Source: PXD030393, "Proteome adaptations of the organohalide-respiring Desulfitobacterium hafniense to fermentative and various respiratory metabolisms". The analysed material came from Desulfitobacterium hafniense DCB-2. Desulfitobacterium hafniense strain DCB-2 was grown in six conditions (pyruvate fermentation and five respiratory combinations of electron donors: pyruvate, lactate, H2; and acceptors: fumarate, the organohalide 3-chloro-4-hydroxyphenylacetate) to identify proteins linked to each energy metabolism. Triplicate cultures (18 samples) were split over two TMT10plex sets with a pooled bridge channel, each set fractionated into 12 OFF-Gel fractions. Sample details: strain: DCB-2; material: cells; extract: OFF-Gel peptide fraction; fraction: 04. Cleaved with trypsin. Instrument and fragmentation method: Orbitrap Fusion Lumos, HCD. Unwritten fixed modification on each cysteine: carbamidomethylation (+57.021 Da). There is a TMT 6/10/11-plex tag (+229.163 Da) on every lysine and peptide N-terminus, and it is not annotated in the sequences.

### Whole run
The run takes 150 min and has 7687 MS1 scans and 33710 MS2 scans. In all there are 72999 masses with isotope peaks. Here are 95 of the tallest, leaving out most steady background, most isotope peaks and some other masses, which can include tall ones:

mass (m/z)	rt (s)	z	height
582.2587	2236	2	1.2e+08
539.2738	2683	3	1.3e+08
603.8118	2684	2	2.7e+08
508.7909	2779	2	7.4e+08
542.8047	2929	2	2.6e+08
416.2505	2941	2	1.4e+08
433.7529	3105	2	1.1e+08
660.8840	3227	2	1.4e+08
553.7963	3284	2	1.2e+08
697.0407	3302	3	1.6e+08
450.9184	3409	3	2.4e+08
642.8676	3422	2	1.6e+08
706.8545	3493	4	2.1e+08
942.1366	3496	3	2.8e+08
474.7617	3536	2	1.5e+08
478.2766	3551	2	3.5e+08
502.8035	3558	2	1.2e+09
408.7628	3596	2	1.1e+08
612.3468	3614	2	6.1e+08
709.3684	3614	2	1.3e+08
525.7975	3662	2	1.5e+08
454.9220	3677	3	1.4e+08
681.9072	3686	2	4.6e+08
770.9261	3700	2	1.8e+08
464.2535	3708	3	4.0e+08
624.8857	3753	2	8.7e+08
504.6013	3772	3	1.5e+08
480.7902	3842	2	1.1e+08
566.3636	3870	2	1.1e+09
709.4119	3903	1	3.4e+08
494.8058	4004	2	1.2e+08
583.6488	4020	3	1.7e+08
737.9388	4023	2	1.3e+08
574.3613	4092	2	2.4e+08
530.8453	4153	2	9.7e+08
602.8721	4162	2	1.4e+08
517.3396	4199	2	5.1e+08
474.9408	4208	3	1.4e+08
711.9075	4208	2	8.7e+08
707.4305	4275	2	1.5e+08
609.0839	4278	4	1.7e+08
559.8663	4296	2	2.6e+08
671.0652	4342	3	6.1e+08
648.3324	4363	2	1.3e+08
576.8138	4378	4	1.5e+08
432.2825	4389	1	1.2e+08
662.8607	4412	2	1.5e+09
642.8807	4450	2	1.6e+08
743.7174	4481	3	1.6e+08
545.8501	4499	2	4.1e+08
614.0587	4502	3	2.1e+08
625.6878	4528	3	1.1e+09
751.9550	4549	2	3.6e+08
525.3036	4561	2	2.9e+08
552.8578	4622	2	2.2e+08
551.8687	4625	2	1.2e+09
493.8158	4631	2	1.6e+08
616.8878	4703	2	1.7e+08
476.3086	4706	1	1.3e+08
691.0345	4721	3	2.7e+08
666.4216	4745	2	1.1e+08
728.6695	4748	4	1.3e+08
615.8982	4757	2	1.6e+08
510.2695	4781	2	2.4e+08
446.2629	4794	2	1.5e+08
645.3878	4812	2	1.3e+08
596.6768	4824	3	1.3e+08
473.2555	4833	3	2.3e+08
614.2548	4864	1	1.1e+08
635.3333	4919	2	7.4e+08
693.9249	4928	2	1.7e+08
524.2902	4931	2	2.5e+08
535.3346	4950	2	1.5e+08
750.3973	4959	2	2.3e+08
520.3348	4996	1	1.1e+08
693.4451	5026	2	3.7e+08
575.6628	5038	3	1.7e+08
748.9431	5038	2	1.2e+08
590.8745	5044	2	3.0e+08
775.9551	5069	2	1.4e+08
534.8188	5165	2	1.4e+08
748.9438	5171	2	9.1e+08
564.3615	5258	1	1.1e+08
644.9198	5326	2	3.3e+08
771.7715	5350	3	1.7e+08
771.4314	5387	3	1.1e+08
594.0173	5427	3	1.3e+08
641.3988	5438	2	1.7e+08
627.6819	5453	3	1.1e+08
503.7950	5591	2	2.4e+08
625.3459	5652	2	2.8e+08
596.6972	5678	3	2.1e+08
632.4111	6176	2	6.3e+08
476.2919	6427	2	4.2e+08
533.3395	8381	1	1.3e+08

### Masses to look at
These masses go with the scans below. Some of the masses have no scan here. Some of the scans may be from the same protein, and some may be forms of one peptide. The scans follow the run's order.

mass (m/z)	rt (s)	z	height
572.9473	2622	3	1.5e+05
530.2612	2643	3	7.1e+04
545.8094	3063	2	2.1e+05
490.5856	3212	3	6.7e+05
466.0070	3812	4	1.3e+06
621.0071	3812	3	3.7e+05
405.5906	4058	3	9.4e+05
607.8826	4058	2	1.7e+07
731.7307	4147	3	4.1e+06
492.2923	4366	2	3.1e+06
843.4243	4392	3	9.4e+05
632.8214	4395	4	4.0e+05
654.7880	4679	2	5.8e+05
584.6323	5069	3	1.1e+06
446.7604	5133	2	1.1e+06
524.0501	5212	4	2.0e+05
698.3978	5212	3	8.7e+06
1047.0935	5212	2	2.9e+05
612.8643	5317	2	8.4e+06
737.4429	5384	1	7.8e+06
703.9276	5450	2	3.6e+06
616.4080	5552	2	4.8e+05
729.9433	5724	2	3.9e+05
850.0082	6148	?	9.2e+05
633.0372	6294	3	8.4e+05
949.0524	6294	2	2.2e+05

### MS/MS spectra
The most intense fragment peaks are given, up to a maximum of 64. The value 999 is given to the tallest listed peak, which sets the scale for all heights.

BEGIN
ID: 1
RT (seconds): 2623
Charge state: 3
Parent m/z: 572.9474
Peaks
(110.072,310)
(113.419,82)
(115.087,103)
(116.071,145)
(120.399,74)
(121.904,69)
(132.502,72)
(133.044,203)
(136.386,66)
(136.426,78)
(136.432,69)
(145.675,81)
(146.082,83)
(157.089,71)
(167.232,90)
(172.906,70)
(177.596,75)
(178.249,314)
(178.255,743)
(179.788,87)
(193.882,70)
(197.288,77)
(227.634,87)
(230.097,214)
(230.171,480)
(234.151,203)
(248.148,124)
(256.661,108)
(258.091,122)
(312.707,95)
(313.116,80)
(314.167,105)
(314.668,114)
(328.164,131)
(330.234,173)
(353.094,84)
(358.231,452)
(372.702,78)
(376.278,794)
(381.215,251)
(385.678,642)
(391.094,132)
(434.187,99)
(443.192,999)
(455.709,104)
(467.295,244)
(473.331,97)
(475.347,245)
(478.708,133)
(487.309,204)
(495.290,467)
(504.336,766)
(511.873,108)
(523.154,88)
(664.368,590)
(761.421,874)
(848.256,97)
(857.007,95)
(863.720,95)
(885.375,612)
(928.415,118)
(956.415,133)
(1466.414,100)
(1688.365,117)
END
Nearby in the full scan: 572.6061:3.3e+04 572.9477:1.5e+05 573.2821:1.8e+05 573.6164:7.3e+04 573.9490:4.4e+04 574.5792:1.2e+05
Top hit: QHCDDAPCQK
Conf.: 99%
Peak assignments: 376.278 y1 | 504.336 y2 | 664.368 y3 | 761.421 y4 | 381.215 y4++ | 358.231 b1 | 495.290 b2 | 248.148 b2++ | 328.164 b3++ | 385.678 b4++ | 885.375 b5 | 443.192 b5++ | 956.415 b6 | 478.708 b6++ | 487.309 y2-NH3 | 372.702 y4-NH3++ | 434.187 b5-H2O++ | 330.234 a1 | 467.295 a2 | 928.415 a6 | 230.097 int(PC-CO) | 258.091 int(PC) | 391.094 int(CDD) | 110.072 H immonium | 133.044 C(cam) immonium | 230.171 intact tag

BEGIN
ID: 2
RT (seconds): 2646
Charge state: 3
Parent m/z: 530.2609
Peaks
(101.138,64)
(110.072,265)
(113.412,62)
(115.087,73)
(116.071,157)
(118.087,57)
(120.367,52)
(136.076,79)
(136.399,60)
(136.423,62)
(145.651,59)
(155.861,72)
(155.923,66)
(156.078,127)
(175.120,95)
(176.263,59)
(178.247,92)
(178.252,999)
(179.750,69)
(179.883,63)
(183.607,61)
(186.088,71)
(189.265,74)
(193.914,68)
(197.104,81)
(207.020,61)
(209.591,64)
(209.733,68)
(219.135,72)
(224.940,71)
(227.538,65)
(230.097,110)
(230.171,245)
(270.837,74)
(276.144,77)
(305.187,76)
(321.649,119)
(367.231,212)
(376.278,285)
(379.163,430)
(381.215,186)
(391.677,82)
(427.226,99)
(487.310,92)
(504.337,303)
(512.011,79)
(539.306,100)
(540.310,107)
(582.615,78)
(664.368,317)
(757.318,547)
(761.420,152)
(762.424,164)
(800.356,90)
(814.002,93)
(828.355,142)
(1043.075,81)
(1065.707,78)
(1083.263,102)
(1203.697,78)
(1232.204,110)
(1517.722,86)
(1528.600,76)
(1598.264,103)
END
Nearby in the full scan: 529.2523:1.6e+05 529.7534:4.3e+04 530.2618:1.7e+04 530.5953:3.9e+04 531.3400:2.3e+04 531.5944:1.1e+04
Relative to scan 1, this peptide measures about 128.06 Da lighter. Recurring here: that scan's y1, y2, y3, y4 and y4++. Shifted by that mass, divided by the ion's charge: scan 1's b2 to 367.231 (b1 here), b4++ to 321.649 (b3++ here), b5 to 757.318 (b4 here), b5++ to 379.163 (b4++ here), b6 to 828.355 (b5 here).
Top hit: HCDDAPCQK
Conf.: 99%
Peak assignments: 376.278 y1 | 504.337 y2 | 664.368 y3 | 761.420 y4 | 381.215 y4++ | 367.231 b1 | 321.649 b3++ | 757.318 b4 | 379.163 b4++ | 828.355 b5 | 487.310 y2-NH3 | 800.356 a5 | 110.072 H immonium | 230.171 intact tag

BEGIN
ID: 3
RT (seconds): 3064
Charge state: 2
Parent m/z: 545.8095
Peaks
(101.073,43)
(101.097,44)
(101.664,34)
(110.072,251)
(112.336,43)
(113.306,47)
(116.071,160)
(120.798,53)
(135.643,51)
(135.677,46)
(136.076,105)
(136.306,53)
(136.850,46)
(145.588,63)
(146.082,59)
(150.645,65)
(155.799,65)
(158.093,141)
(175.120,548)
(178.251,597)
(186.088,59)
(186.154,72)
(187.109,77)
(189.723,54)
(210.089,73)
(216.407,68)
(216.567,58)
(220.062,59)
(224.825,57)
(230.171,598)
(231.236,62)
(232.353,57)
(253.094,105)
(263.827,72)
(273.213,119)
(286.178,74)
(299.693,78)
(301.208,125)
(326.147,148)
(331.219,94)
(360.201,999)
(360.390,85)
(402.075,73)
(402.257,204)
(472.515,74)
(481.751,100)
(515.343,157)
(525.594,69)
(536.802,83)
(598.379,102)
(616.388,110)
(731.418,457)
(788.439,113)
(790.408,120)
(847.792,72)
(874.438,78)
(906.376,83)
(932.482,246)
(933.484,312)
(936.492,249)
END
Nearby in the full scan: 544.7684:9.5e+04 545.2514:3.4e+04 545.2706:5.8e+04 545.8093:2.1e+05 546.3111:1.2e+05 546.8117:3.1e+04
Top hit: ATLTDGQR
Conf.: 99%
Peak assignments: 175.120 y1 | 360.201 y3 | 790.408 y7 | 301.208 b1 | 402.257 b2 | 515.343 b3 | 616.388 b4 | 731.418 b5 | 788.439 b6 | 158.093 y1-NH3 | 598.379 b4-H2O | 273.213 a1 | 536.802 p-H2O++ | 230.171 intact tag

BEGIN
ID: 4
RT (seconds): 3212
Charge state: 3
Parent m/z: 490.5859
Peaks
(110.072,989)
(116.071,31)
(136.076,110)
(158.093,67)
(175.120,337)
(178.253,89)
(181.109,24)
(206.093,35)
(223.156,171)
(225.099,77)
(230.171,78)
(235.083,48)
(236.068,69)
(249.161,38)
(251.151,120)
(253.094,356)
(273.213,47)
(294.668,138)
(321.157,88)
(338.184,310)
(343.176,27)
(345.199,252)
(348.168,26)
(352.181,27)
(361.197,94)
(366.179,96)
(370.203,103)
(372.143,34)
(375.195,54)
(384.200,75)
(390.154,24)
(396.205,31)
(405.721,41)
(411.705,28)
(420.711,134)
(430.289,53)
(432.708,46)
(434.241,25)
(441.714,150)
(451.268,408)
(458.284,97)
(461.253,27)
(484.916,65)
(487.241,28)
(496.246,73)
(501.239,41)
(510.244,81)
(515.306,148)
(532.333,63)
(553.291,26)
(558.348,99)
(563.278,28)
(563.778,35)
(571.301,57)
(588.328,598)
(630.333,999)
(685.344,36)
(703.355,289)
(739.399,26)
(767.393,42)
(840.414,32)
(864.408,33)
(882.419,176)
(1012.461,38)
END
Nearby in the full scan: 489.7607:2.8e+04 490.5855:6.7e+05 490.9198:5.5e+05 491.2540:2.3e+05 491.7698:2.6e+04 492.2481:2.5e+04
Top hit: DIGDHDHIYR
Conf.: 99%
Peak assignments: 175.120 y1 | 338.184 y2 | 451.268 y3 | 588.328 y4 | 294.668 y4++ | 703.355 y5 | 352.181 y5++ | 840.414 y6 | 420.711 y6++ | 1012.461 y8 | 563.278 y9++ | 345.199 b1 | 458.284 b2 | 515.306 b3 | 630.333 b4 | 767.393 b5 | 384.200 b5++ | 882.419 b6 | 441.714 b6++ | 510.244 b7++ | 158.093 y1-NH3 | 321.157 y2-NH3 | 434.241 y3-NH3 | 571.301 y4-NH3 | 685.344 y5-H2O | 343.176 y5-H2O++ | 411.705 y6-H2O++ | 375.195 b5-H2O++ | 864.408 b6-H2O | 432.708 b6-H2O++ | 501.239 b7-H2O++ | 430.289 a2 | 739.399 a5 | 223.156 int(HI-CO) | 225.099 int(DH-CO) | 251.151 int(HI) | 253.094 int(DH) | 366.179 int(DHI) | 390.154 int(HDH) | 110.072 H immonium | 136.076 Y immonium | 230.171 intact tag | 563.778 y9++ M+1

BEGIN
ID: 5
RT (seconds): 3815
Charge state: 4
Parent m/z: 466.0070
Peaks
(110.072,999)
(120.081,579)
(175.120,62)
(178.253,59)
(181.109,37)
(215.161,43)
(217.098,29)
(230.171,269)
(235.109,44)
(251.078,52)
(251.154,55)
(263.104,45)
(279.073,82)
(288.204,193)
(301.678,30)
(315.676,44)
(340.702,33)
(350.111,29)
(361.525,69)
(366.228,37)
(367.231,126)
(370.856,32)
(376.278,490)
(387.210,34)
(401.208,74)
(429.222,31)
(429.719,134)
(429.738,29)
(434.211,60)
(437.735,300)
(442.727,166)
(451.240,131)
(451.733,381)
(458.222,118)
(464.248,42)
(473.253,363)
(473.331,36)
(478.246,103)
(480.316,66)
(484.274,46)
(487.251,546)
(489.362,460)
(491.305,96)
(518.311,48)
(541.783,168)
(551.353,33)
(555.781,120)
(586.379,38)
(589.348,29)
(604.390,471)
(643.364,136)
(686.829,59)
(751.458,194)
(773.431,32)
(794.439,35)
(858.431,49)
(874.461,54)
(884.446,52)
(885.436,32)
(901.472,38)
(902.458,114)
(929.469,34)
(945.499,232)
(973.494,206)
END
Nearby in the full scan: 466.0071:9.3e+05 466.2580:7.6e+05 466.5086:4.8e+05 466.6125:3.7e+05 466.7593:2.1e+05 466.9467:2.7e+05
Top hit: RDENGTAHFDLK
Conf.: 99%
Peak assignments: 376.278 y1 | 489.362 y2 | 604.390 y3 | 751.458 y4 | 251.154 b2++ | 315.676 b3++ | 401.208 b5++ | 902.458 b6 | 451.733 b6++ | 973.494 b7 | 487.251 b7++ | 555.781 b8++ | 370.856 b8+++ | 686.829 b10++ | 458.222 b10+++ | 586.379 y3-H2O | 367.231 y4-H2O++ | 484.274 b2-NH3 | 884.446 b6-H2O | 885.436 b6-NH3 | 442.727 b6-H2O++ | 478.246 b7-H2O++ | 874.461 a6 | 945.499 a7 | 235.109 int(FD-CO) | 263.104 int(FD) | 110.072 H immonium | 120.081 F immonium | 230.171 intact tag

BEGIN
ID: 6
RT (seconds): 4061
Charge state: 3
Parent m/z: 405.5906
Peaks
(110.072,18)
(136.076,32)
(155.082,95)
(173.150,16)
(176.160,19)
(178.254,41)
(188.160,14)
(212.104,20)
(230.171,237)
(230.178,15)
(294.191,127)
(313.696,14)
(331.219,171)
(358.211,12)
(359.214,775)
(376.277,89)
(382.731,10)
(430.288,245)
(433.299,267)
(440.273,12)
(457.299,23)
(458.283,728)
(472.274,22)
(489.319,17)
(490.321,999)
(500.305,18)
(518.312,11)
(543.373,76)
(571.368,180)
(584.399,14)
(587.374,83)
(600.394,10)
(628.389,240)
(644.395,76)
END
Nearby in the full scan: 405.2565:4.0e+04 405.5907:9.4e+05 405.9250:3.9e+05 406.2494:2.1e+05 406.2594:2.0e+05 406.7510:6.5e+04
Top hit: EVIGPGGK
Conf.: 99%
Peak assignments: 376.277 y1 | 433.299 y2 | 490.321 y3 | 587.374 y4 | 294.191 y4++ | 644.395 y5 | 359.214 b1 | 458.283 b2 | 571.368 b3 | 628.389 b4 | 440.273 b2-H2O | 331.219 a1 | 430.288 a2 | 543.373 a3 | 600.394 a4 | 155.082 int(GP) | 212.104 int(GPG) | 230.171 intact tag

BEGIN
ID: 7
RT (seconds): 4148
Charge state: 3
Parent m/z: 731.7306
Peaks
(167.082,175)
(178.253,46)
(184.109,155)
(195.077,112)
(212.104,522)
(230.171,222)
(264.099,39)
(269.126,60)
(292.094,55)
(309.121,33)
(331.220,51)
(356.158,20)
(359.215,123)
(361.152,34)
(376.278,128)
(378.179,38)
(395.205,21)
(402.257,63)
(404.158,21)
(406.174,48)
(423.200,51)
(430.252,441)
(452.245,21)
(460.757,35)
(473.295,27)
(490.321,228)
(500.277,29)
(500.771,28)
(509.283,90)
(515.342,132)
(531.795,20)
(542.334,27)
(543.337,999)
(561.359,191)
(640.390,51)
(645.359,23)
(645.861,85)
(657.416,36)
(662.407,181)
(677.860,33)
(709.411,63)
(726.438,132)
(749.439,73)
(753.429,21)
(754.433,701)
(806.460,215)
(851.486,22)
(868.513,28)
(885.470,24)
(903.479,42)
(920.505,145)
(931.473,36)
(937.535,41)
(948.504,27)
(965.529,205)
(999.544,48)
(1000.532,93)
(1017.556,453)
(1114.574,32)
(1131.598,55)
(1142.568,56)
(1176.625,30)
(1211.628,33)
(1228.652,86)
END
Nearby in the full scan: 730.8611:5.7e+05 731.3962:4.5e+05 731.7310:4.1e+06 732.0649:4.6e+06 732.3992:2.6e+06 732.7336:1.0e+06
Top hit: EALPNPNPNPNGSTANK
Conf.: 99%
Peak assignments: 376.278 y1 | 490.321 y2 | 561.359 y3 | 662.407 y4 | 749.439 y5 | 806.460 y6 | 920.505 y7 | 460.757 y7++ | 1017.556 y8 | 509.283 y8++ | 1131.598 y9 | 1228.652 y10 | 359.215 b1 | 430.252 b2 | 543.337 b3 | 640.390 b4 | 754.433 b5 | 851.486 b6 | 965.529 b7 | 1176.625 b9 | 473.295 y2-NH3 | 903.479 y7-NH3 | 452.245 y7-NH3++ | 999.544 y8-H2O | 1000.532 y8-NH3 | 500.277 y8-H2O++ | 500.771 y8-NH3++ | 1114.574 y9-NH3 | 1211.628 y10-NH3 | 948.504 b7-NH3 | 331.220 a1 | 402.257 a2 | 515.342 a3 | 726.438 a5 | 937.535 a7 | 184.109 int(PN-CO) | 212.104 int(PN) | 269.126 int(PNG) | 356.158 int(PNGS) | 423.200 int(PNPN) | 230.171 intact tag

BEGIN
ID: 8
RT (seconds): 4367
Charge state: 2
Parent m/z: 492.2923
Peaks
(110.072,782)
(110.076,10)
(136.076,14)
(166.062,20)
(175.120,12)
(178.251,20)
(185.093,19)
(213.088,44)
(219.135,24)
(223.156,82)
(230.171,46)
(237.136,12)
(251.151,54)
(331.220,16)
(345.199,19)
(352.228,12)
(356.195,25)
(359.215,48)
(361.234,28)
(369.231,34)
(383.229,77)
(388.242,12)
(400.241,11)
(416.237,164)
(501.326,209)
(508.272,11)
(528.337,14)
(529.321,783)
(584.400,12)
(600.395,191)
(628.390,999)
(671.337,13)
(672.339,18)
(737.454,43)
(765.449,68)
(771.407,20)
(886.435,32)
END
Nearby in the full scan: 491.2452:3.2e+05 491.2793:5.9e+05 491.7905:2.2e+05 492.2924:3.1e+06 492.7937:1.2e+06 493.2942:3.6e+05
Top hit: EGLVHIS
Conf.: 90%
Peak assignments: 219.135 y2 | 356.195 y3 | 359.215 b1 | 416.237 b2 | 529.321 b3 | 628.390 b4 | 765.449 b5 | 383.229 b5++ | 331.220 a1 | 388.242 a2 | 501.326 a3 | 600.395 a4 | 737.454 a5 | 223.156 int(HI-CO) | 237.136 int(VH) | 251.151 int(HI) | 110.072 H immonium | 230.171 intact tag

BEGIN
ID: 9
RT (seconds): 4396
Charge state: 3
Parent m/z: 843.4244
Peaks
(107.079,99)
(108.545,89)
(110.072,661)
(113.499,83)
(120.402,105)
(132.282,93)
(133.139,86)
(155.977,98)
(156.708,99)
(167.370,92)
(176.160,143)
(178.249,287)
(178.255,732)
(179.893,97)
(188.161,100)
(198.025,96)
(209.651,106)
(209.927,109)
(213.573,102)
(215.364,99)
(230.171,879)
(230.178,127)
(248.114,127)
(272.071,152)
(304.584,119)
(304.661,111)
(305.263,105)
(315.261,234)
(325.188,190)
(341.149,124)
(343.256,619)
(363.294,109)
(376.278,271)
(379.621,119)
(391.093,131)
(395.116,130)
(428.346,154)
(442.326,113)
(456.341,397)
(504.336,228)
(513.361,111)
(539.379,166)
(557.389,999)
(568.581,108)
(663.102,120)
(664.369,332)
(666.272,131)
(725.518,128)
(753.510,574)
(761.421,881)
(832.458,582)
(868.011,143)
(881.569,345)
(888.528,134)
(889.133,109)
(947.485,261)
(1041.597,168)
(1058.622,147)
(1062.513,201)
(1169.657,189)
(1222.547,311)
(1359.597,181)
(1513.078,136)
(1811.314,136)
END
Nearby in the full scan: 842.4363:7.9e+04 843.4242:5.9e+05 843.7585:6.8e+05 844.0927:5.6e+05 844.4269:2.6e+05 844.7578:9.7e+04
Against scan 1, the neutral mass is about 811.43 Da heavier. Recurring here: scan 1's y1, y2, y3 and y4. Moved by the same mass: scan 1's b1 to 1169.657 (b8 here).
Top hit: LITPVQCQHCDDAPCQK
Conf.: 99%
Peak assignments: 376.278 y1 | 504.336 y2 | 664.369 y3 | 761.421 y4 | 832.458 y5 | 947.485 y6 | 1062.513 y7 | 1222.547 y8 | 1359.597 y9 | 343.256 b1 | 456.341 b2 | 557.389 b3 | 753.510 b5 | 881.569 b6 | 1041.597 b7 | 1169.657 b8 | 539.379 b3-H2O | 315.261 a1 | 428.346 a2 | 725.518 a5 | 325.188 int(PVQ) | 391.093 int(CDD) | 110.072 H immonium | 230.171 intact tag

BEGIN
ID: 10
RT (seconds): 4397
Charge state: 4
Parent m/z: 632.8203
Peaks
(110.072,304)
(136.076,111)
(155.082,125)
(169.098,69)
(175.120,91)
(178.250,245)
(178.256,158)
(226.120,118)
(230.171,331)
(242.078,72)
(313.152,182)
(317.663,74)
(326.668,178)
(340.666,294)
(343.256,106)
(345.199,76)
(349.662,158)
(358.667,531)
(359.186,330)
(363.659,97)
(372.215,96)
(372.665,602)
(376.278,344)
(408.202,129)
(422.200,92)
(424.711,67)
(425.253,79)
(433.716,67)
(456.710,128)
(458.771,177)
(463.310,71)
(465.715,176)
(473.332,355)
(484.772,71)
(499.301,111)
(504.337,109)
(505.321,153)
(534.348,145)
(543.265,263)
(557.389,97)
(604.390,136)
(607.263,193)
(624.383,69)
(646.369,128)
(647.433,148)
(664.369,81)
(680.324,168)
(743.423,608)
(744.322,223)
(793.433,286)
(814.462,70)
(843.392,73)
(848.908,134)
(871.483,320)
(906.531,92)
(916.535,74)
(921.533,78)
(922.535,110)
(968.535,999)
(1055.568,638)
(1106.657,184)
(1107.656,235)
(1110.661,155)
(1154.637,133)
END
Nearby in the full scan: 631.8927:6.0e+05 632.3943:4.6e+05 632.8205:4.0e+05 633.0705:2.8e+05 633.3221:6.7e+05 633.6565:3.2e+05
The same neutral mass as scan 9, at another charge and at about the same time. Recurring here: scan 9's b1, b3, y1, y2 and y3.
Top hit: LITPVQCQHCDDAPCQK
Conf.: 90%
Peak assignments: 376.278 y1 | 504.337 y2 | 664.369 y3 | 343.256 b1 | 557.389 b3 | 848.908 b12++ | 110.072 H immonium | 230.171 intact tag
Apparently also in the isolation window: DM(+15.99)DHVSPGAPFGPGIR/3 at m/z 633.32, with 175.120 y1 | 499.301 y5 | 607.263 b3 | 646.369 y6 | 743.423 y7 | 744.322 b4 | 814.462 y8 | 843.392 b5 | 871.483 y9 | 968.535 y10 | 1055.568 y11 | 1154.637 y12

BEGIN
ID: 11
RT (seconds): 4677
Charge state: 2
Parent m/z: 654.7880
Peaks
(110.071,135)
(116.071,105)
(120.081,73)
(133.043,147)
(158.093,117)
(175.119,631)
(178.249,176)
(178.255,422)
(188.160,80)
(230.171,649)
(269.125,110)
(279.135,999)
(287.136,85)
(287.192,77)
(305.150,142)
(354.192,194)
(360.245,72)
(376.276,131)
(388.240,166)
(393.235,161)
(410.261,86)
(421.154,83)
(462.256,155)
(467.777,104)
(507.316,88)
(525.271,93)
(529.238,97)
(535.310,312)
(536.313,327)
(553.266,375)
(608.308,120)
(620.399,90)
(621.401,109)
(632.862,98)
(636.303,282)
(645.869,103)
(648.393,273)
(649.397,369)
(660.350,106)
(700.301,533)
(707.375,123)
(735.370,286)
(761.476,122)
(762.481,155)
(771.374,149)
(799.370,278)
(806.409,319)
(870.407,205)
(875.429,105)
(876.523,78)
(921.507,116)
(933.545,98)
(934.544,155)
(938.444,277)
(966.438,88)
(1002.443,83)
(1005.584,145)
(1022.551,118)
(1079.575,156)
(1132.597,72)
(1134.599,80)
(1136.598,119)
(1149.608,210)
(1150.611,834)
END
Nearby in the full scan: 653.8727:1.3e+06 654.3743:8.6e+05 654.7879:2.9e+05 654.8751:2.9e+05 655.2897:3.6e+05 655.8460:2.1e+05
Top hit: YCM(+15.99)VACPY
Conf.: 99%
Peak assignments: 279.135 y2 | 393.235 b1 | 553.266 b2 | 700.301 b3 | 799.370 b4 | 870.407 b5 | 421.154 y3-H2O | 636.303 b3-CH4SO | 735.370 b4-CH4SO | 806.409 b5-CH4SO | 966.438 b6-CH4SO | 525.271 a2 | 771.374 a4 | 133.043 C(cam) immonium | 230.171 intact tag

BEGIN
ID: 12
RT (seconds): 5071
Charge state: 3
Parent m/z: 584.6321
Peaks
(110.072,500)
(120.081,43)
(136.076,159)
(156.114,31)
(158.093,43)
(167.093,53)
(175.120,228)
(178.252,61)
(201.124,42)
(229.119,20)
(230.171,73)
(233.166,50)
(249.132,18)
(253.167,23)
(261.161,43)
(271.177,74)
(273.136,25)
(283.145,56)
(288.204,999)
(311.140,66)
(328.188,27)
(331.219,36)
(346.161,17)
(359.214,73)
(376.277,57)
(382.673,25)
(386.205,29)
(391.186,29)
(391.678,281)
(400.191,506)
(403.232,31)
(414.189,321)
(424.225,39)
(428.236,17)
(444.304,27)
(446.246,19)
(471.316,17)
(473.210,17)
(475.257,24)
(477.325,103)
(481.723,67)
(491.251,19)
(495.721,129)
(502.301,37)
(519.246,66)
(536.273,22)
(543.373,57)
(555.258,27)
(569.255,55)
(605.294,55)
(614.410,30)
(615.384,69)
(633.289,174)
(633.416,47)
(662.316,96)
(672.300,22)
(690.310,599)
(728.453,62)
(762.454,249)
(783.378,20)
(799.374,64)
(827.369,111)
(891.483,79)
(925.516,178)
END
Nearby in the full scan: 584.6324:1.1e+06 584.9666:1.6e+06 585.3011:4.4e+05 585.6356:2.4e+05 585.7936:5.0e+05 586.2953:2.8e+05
Top hit: ECNGHYFLVDIR
Conf.: 99%
Peak assignments: 175.120 y1 | 288.204 y2 | 403.232 y3 | 502.301 y4 | 615.384 y5 | 762.454 y6 | 925.516 y7 | 359.214 b1 | 519.246 b2 | 633.289 b3 | 690.310 b4 | 827.369 b5 | 414.189 b5++ | 495.721 b6++ | 569.255 b7++ | 158.093 y1-NH3 | 271.177 y2-NH3 | 386.205 y3-NH3 | 672.300 b4-H2O | 331.219 a1 | 491.251 a2 | 605.294 a3 | 662.316 a4 | 799.374 a5 | 201.124 int(DI-CO) | 229.119 int(DI) | 233.166 int(FL-CO) | 261.161 int(FL) | 283.145 int(YF-CO) | 311.140 int(YF) | 328.188 int(LVD) | 424.225 int(YFL) | 475.257 int(FLVD) | 110.072 H immonium | 120.081 F immonium | 136.076 Y immonium | 230.171 intact tag

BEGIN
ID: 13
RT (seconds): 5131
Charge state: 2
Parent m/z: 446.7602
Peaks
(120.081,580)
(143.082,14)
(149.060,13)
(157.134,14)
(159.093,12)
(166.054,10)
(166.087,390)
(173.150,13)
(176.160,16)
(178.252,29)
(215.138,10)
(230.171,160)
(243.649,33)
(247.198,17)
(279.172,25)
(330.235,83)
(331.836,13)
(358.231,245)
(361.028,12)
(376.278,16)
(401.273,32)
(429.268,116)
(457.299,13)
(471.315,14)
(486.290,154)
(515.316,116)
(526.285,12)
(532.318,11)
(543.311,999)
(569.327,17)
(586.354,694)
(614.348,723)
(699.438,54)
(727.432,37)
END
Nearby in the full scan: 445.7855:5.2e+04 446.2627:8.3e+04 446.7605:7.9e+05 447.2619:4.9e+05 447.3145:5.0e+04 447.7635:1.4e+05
Top hit: QAGGAIF
Conf.: 99%
Peak assignments: 166.087 y1 | 279.172 y2 | 358.231 b1 | 429.268 b2 | 486.290 b3 | 543.311 b4 | 614.348 b5 | 727.432 b6 | 526.285 b4-NH3 | 330.235 a1 | 401.273 a2 | 515.316 a4 | 586.354 a5 | 699.438 a6 | 120.081 F immonium | 230.171 intact tag

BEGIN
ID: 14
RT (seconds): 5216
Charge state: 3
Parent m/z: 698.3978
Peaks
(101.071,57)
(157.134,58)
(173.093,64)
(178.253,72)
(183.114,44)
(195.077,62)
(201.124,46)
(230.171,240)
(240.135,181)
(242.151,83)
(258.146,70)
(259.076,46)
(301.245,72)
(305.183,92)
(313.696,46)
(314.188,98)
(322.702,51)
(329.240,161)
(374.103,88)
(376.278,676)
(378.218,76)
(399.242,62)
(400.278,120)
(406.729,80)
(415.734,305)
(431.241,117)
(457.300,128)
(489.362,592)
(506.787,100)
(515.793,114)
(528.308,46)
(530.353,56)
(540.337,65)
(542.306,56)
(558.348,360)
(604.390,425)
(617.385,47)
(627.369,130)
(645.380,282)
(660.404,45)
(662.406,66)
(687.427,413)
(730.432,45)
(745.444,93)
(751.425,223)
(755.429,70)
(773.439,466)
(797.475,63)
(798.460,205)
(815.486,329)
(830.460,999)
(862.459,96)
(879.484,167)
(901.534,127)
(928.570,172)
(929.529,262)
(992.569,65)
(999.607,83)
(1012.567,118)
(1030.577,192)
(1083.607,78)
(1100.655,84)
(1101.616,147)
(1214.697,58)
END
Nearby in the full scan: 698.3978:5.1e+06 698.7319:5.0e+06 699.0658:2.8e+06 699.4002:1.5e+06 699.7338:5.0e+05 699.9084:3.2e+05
Top hit: VAGTSQGVTALQM(+15.99)DIK
Conf.: 99%
Peak assignments: 376.278 y1 | 489.362 y2 | 604.390 y3 | 751.425 y4 | 879.484 y5 | 992.569 y6 | 329.240 b1 | 400.278 b2 | 457.300 b3 | 558.348 b4 | 645.380 b5 | 773.439 b6 | 830.460 b7 | 929.529 b8 | 1030.577 b9 | 1101.616 b10 | 1214.697 b11 | 687.427 y4-CH4SO | 815.486 y5-CH4SO | 862.459 y5-NH3 | 431.241 y5-H2O++ | 928.570 y6-CH4SO | 999.607 y7-CH4SO | 1100.655 y8-CH4SO | 540.337 b4-H2O | 627.369 b5-H2O | 755.429 b6-H2O | 1012.567 b9-H2O | 1083.607 b10-H2O | 301.245 a1 | 530.353 a4 | 617.385 a5 | 745.444 a6 | 901.534 a8 | 173.093 int(TA) | 183.114 int(VT-H2O) | 201.124 int(VT) | 240.135 int(GVT-H2O) | 242.151 int(LQ) | 258.146 int(GVT) | 101.071 Q immonium | 230.171 intact tag

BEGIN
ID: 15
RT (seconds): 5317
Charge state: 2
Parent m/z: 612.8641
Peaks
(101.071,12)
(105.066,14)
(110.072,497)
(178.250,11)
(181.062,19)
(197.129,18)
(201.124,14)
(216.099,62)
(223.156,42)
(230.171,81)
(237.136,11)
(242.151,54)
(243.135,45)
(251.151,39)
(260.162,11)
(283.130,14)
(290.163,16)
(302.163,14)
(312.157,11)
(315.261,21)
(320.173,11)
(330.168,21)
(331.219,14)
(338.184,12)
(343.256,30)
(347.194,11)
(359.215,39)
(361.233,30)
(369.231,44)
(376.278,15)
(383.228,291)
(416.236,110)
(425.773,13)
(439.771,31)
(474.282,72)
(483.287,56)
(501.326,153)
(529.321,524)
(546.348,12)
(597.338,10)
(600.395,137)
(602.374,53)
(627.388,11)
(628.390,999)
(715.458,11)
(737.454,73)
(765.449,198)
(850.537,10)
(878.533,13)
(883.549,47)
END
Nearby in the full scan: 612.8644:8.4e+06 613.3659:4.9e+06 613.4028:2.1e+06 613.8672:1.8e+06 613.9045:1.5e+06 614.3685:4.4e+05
Relative to scan 8, the neutral mass is about 241.14 Da heavier. Recurring here: that scan's b1, b2, b3, b4, b5 and b5++. Shifted by that mass: that scan's y3 to 597.338 (y5 here).
Top hit: EGLVHISQL
Conf.: 99%
Peak assignments: 260.162 y2 | 347.194 y3 | 597.338 y5 | 359.215 b1 | 416.236 b2 | 529.321 b3 | 628.390 b4 | 765.449 b5 | 383.228 b5++ | 878.533 b6 | 439.771 b6++ | 483.287 b7++ | 242.151 y2-H2O | 243.135 y2-NH3 | 330.168 y3-NH3 | 474.282 b7-H2O++ | 331.219 a1 | 501.326 a3 | 600.395 a4 | 737.454 a5 | 850.537 a6 | 201.124 int(IS) | 216.099 int(SQ) | 223.156 int(HI-CO) | 237.136 int(VH) | 251.151 int(HI) | 320.173 int(HIS-H2O) | 338.184 int(HIS) | 101.071 Q immonium | 110.072 H immonium | 230.171 intact tag

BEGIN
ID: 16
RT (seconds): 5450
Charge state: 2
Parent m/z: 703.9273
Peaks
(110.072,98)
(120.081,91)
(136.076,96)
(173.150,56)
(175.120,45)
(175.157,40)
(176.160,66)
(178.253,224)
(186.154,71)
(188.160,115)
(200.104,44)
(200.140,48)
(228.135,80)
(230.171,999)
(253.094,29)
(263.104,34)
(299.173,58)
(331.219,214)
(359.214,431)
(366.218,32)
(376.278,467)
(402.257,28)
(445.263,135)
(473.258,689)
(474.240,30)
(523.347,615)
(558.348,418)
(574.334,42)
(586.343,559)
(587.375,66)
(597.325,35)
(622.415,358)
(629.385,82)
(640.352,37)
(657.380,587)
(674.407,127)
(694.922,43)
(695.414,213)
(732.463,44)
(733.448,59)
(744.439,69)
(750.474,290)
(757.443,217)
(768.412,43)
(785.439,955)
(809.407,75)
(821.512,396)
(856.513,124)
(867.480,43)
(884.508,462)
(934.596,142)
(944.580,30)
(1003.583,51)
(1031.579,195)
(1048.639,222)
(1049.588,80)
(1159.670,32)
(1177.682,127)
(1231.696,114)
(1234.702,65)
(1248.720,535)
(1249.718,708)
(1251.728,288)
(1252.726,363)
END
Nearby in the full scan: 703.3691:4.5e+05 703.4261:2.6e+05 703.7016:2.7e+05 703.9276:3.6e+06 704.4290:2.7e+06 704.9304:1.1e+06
Top hit: ENLAQVFK
Conf.: 99%
Peak assignments: 376.278 y1 | 523.347 y2 | 622.415 y3 | 750.474 y4 | 821.512 y5 | 934.596 y6 | 1048.639 y7 | 359.214 b1 | 473.258 b2 | 586.343 b3 | 657.380 b4 | 785.439 b5 | 884.508 b6 | 1031.579 b7 | 732.463 y4-H2O | 733.448 y4-NH3 | 640.352 b4-NH3 | 768.412 b5-NH3 | 867.480 b6-NH3 | 331.219 a1 | 445.263 a2 | 558.348 a3 | 629.385 a4 | 757.443 a5 | 856.513 a6 | 1003.583 a7 | 694.922 p-H2O++ | 695.414 p-NH3++ | 200.104 int(AQ) | 200.140 int(NL-CO) | 228.135 int(NL) | 299.173 int(NLA) | 120.081 F immonium | 230.171 intact tag

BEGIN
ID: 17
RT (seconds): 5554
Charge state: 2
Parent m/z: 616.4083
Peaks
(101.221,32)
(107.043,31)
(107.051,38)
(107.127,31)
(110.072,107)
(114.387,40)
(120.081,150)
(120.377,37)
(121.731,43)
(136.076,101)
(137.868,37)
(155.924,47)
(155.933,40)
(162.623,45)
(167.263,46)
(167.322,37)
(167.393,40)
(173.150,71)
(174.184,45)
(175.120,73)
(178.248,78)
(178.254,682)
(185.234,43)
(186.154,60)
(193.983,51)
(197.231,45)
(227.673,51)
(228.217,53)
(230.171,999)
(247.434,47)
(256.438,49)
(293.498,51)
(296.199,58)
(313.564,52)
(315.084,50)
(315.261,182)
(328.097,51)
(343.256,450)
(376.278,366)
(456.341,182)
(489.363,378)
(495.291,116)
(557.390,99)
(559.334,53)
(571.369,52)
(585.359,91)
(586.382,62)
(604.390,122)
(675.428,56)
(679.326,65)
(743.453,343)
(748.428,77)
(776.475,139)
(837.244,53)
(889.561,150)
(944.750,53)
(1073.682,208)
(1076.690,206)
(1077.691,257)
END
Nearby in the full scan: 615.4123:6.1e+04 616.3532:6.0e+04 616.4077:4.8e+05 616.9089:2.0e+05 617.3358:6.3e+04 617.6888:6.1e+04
Top hit: LLTADLK
Conf.: 90%
Peak assignments: 376.278 y1 | 489.363 y2 | 604.390 y3 | 675.428 y4 | 776.475 y5 | 889.561 y6 | 343.256 b1 | 456.341 b2 | 557.390 b3 | 743.453 b5 | 586.382 y3-H2O | 315.261 a1 | 230.171 intact tag

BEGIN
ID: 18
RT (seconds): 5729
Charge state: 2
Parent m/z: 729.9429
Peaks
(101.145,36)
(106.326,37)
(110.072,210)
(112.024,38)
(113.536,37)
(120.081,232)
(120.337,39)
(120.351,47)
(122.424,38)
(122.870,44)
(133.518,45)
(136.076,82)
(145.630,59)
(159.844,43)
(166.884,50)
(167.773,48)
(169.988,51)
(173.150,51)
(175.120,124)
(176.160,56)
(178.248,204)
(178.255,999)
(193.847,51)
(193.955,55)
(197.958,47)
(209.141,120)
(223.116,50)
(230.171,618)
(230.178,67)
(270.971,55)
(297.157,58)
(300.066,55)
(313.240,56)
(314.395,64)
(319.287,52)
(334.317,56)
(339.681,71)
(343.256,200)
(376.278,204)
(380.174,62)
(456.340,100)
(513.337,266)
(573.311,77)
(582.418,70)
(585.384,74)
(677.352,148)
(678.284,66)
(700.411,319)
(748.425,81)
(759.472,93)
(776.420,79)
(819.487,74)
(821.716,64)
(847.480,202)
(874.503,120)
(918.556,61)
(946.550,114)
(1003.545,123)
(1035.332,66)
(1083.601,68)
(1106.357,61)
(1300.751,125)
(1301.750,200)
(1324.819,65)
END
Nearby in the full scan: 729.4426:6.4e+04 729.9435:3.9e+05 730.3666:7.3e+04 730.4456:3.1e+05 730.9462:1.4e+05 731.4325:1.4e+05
Top hit: ILEDFVHK
Conf.: 99%
Peak assignments: 376.278 y1 | 513.337 y2 | 759.472 y4 | 874.503 y5 | 1003.545 y6 | 343.256 b1 | 456.340 b2 | 585.384 b3 | 700.411 b4 | 847.480 b5 | 946.550 b6 | 1083.601 b7 | 819.487 a5 | 918.556 a6 | 110.072 H immonium | 120.081 F immonium | 230.171 intact tag

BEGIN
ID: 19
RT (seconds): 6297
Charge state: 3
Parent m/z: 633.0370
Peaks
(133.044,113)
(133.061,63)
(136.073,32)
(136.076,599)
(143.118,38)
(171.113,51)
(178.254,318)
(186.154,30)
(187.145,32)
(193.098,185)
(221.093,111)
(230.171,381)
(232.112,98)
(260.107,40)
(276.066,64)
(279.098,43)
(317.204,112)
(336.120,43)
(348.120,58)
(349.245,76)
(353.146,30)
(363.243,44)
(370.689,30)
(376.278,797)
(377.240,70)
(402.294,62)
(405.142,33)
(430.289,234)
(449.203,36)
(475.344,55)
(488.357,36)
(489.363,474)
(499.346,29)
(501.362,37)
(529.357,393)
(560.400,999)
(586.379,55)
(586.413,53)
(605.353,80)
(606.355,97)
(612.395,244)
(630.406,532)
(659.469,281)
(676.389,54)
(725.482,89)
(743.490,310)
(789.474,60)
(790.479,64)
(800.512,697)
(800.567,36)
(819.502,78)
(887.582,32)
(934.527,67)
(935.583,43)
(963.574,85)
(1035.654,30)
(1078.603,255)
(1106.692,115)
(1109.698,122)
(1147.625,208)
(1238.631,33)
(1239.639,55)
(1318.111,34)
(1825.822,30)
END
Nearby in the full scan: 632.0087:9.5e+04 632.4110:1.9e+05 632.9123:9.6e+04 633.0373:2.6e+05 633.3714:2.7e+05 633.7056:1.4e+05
Top hit: SLVTLGYDCVALK
Conf.: 99%
Peak assignments: 376.278 y1 | 489.363 y2 | 560.400 y3 | 659.469 y4 | 819.502 y5 | 934.527 y6 | 317.204 b1 | 430.289 b2 | 529.357 b3 | 630.406 b4 | 743.490 b5 | 800.512 b6 | 963.574 b7 | 1078.603 b8 | 1238.631 b9 | 612.395 b4-H2O | 725.482 b5-H2O | 402.294 a2 | 501.362 a3 | 935.583 a7 | 143.118 int(LG-CO) | 171.113 int(LG) | 193.098 int(GY-CO) | 221.093 int(GY) | 232.112 int(CV-CO) | 260.107 int(CV) | 276.066 int(DC) | 279.098 int(YD) | 336.120 int(GYD) | 449.203 int(LGYD) | 133.044 C(cam) immonium | 136.076 Y immonium | 230.171 intact tag

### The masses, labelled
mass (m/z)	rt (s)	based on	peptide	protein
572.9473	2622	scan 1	QHCDDAPCQK	4Fe-4S ferredoxin iron-sulfur binding domain protein (B8FP37)
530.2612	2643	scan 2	HCDDAPCQK	4Fe-4S ferredoxin iron-sulfur binding domain protein (B8FP37)
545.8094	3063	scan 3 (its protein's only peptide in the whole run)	ATLTDGQR	Peptidase M56 BlaR1 (B8G1I8) (rests on one peptide)
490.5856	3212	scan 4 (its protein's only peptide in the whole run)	DIGDHDHIYR	Cytotoxic translational repressor (B8G0X1) (rests on one peptide)
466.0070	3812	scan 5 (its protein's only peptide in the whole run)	RDENGTAHFDLK	DUF177 domain-containing protein (B8FRT1) (rests on one peptide)
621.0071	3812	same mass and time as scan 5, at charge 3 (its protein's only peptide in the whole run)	RDENGTAHFDLK	DUF177 domain-containing protein (B8FRT1) (rests on one peptide)
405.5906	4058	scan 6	EVIGPGGK	pnp
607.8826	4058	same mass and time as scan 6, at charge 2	EVIGPGGK	pnp
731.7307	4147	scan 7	EALPNPNPNPNGSTANK	pnp
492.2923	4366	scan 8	EGLVHIS	pnp
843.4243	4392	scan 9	LITPVQCQHCDDAPCQK	4Fe-4S ferredoxin iron-sulfur binding domain protein (B8FP37)
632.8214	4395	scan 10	LITPVQCQHCDDAPCQK	4Fe-4S ferredoxin iron-sulfur binding domain protein (B8FP37)
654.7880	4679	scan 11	YCM(+15.99)VACPY	4Fe-4S ferredoxin iron-sulfur binding domain protein (B8FP37)
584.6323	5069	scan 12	ECNGHYFLVDIR	Rhodanese domain protein (B8FP35)
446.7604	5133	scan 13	QAGGAIF	pnp
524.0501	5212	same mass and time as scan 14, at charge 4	VAGTSQGVTALQM(+15.99)DIK	pnp
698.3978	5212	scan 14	VAGTSQGVTALQM(+15.99)DIK	pnp
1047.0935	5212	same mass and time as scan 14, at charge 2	VAGTSQGVTALQM(+15.99)DIK	pnp
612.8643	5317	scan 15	EGLVHISQL	pnp
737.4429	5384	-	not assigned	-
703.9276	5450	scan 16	ENLAQVFK	DegT/DnrJ/EryC1/StrS aminotransferase (B8FZM3)
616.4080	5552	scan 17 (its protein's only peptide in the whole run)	LLTADLK	Transcriptional regulator, LysR family (B8FRG0) (rests on one peptide)
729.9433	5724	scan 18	ILEDFVHK	pnp
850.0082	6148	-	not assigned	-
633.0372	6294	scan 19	SLVTLGYDCVALK	Rhodanese domain protein (B8FP35)
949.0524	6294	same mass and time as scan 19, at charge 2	SLVTLGYDCVALK	Rhodanese domain protein (B8FP35)

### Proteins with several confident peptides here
- Scans 1, 2, 9, 10 and 11: 4 peptides of 4Fe-4S ferredoxin iron-sulfur binding domain protein (Dhaf_1510, B8FP37). These scans cover residues 52-68 and 95-102 of its 182 residues.
- Scans 6, 7, 8, 13, 14, 15 and 18: 7 peptides of Polyribonucleotide nucleotidyltransferase (pnp, B8FR00). These scans cover residues 27-33, 301-308, 500-515, 572-579, 657-665 and 702-718 of its 723 residues.
- Scans 12 and 19: 2 peptides of Rhodanese domain protein (Dhaf_1508, B8FP35). These scans cover residues 75-86 and 296-308 of its 352 residues.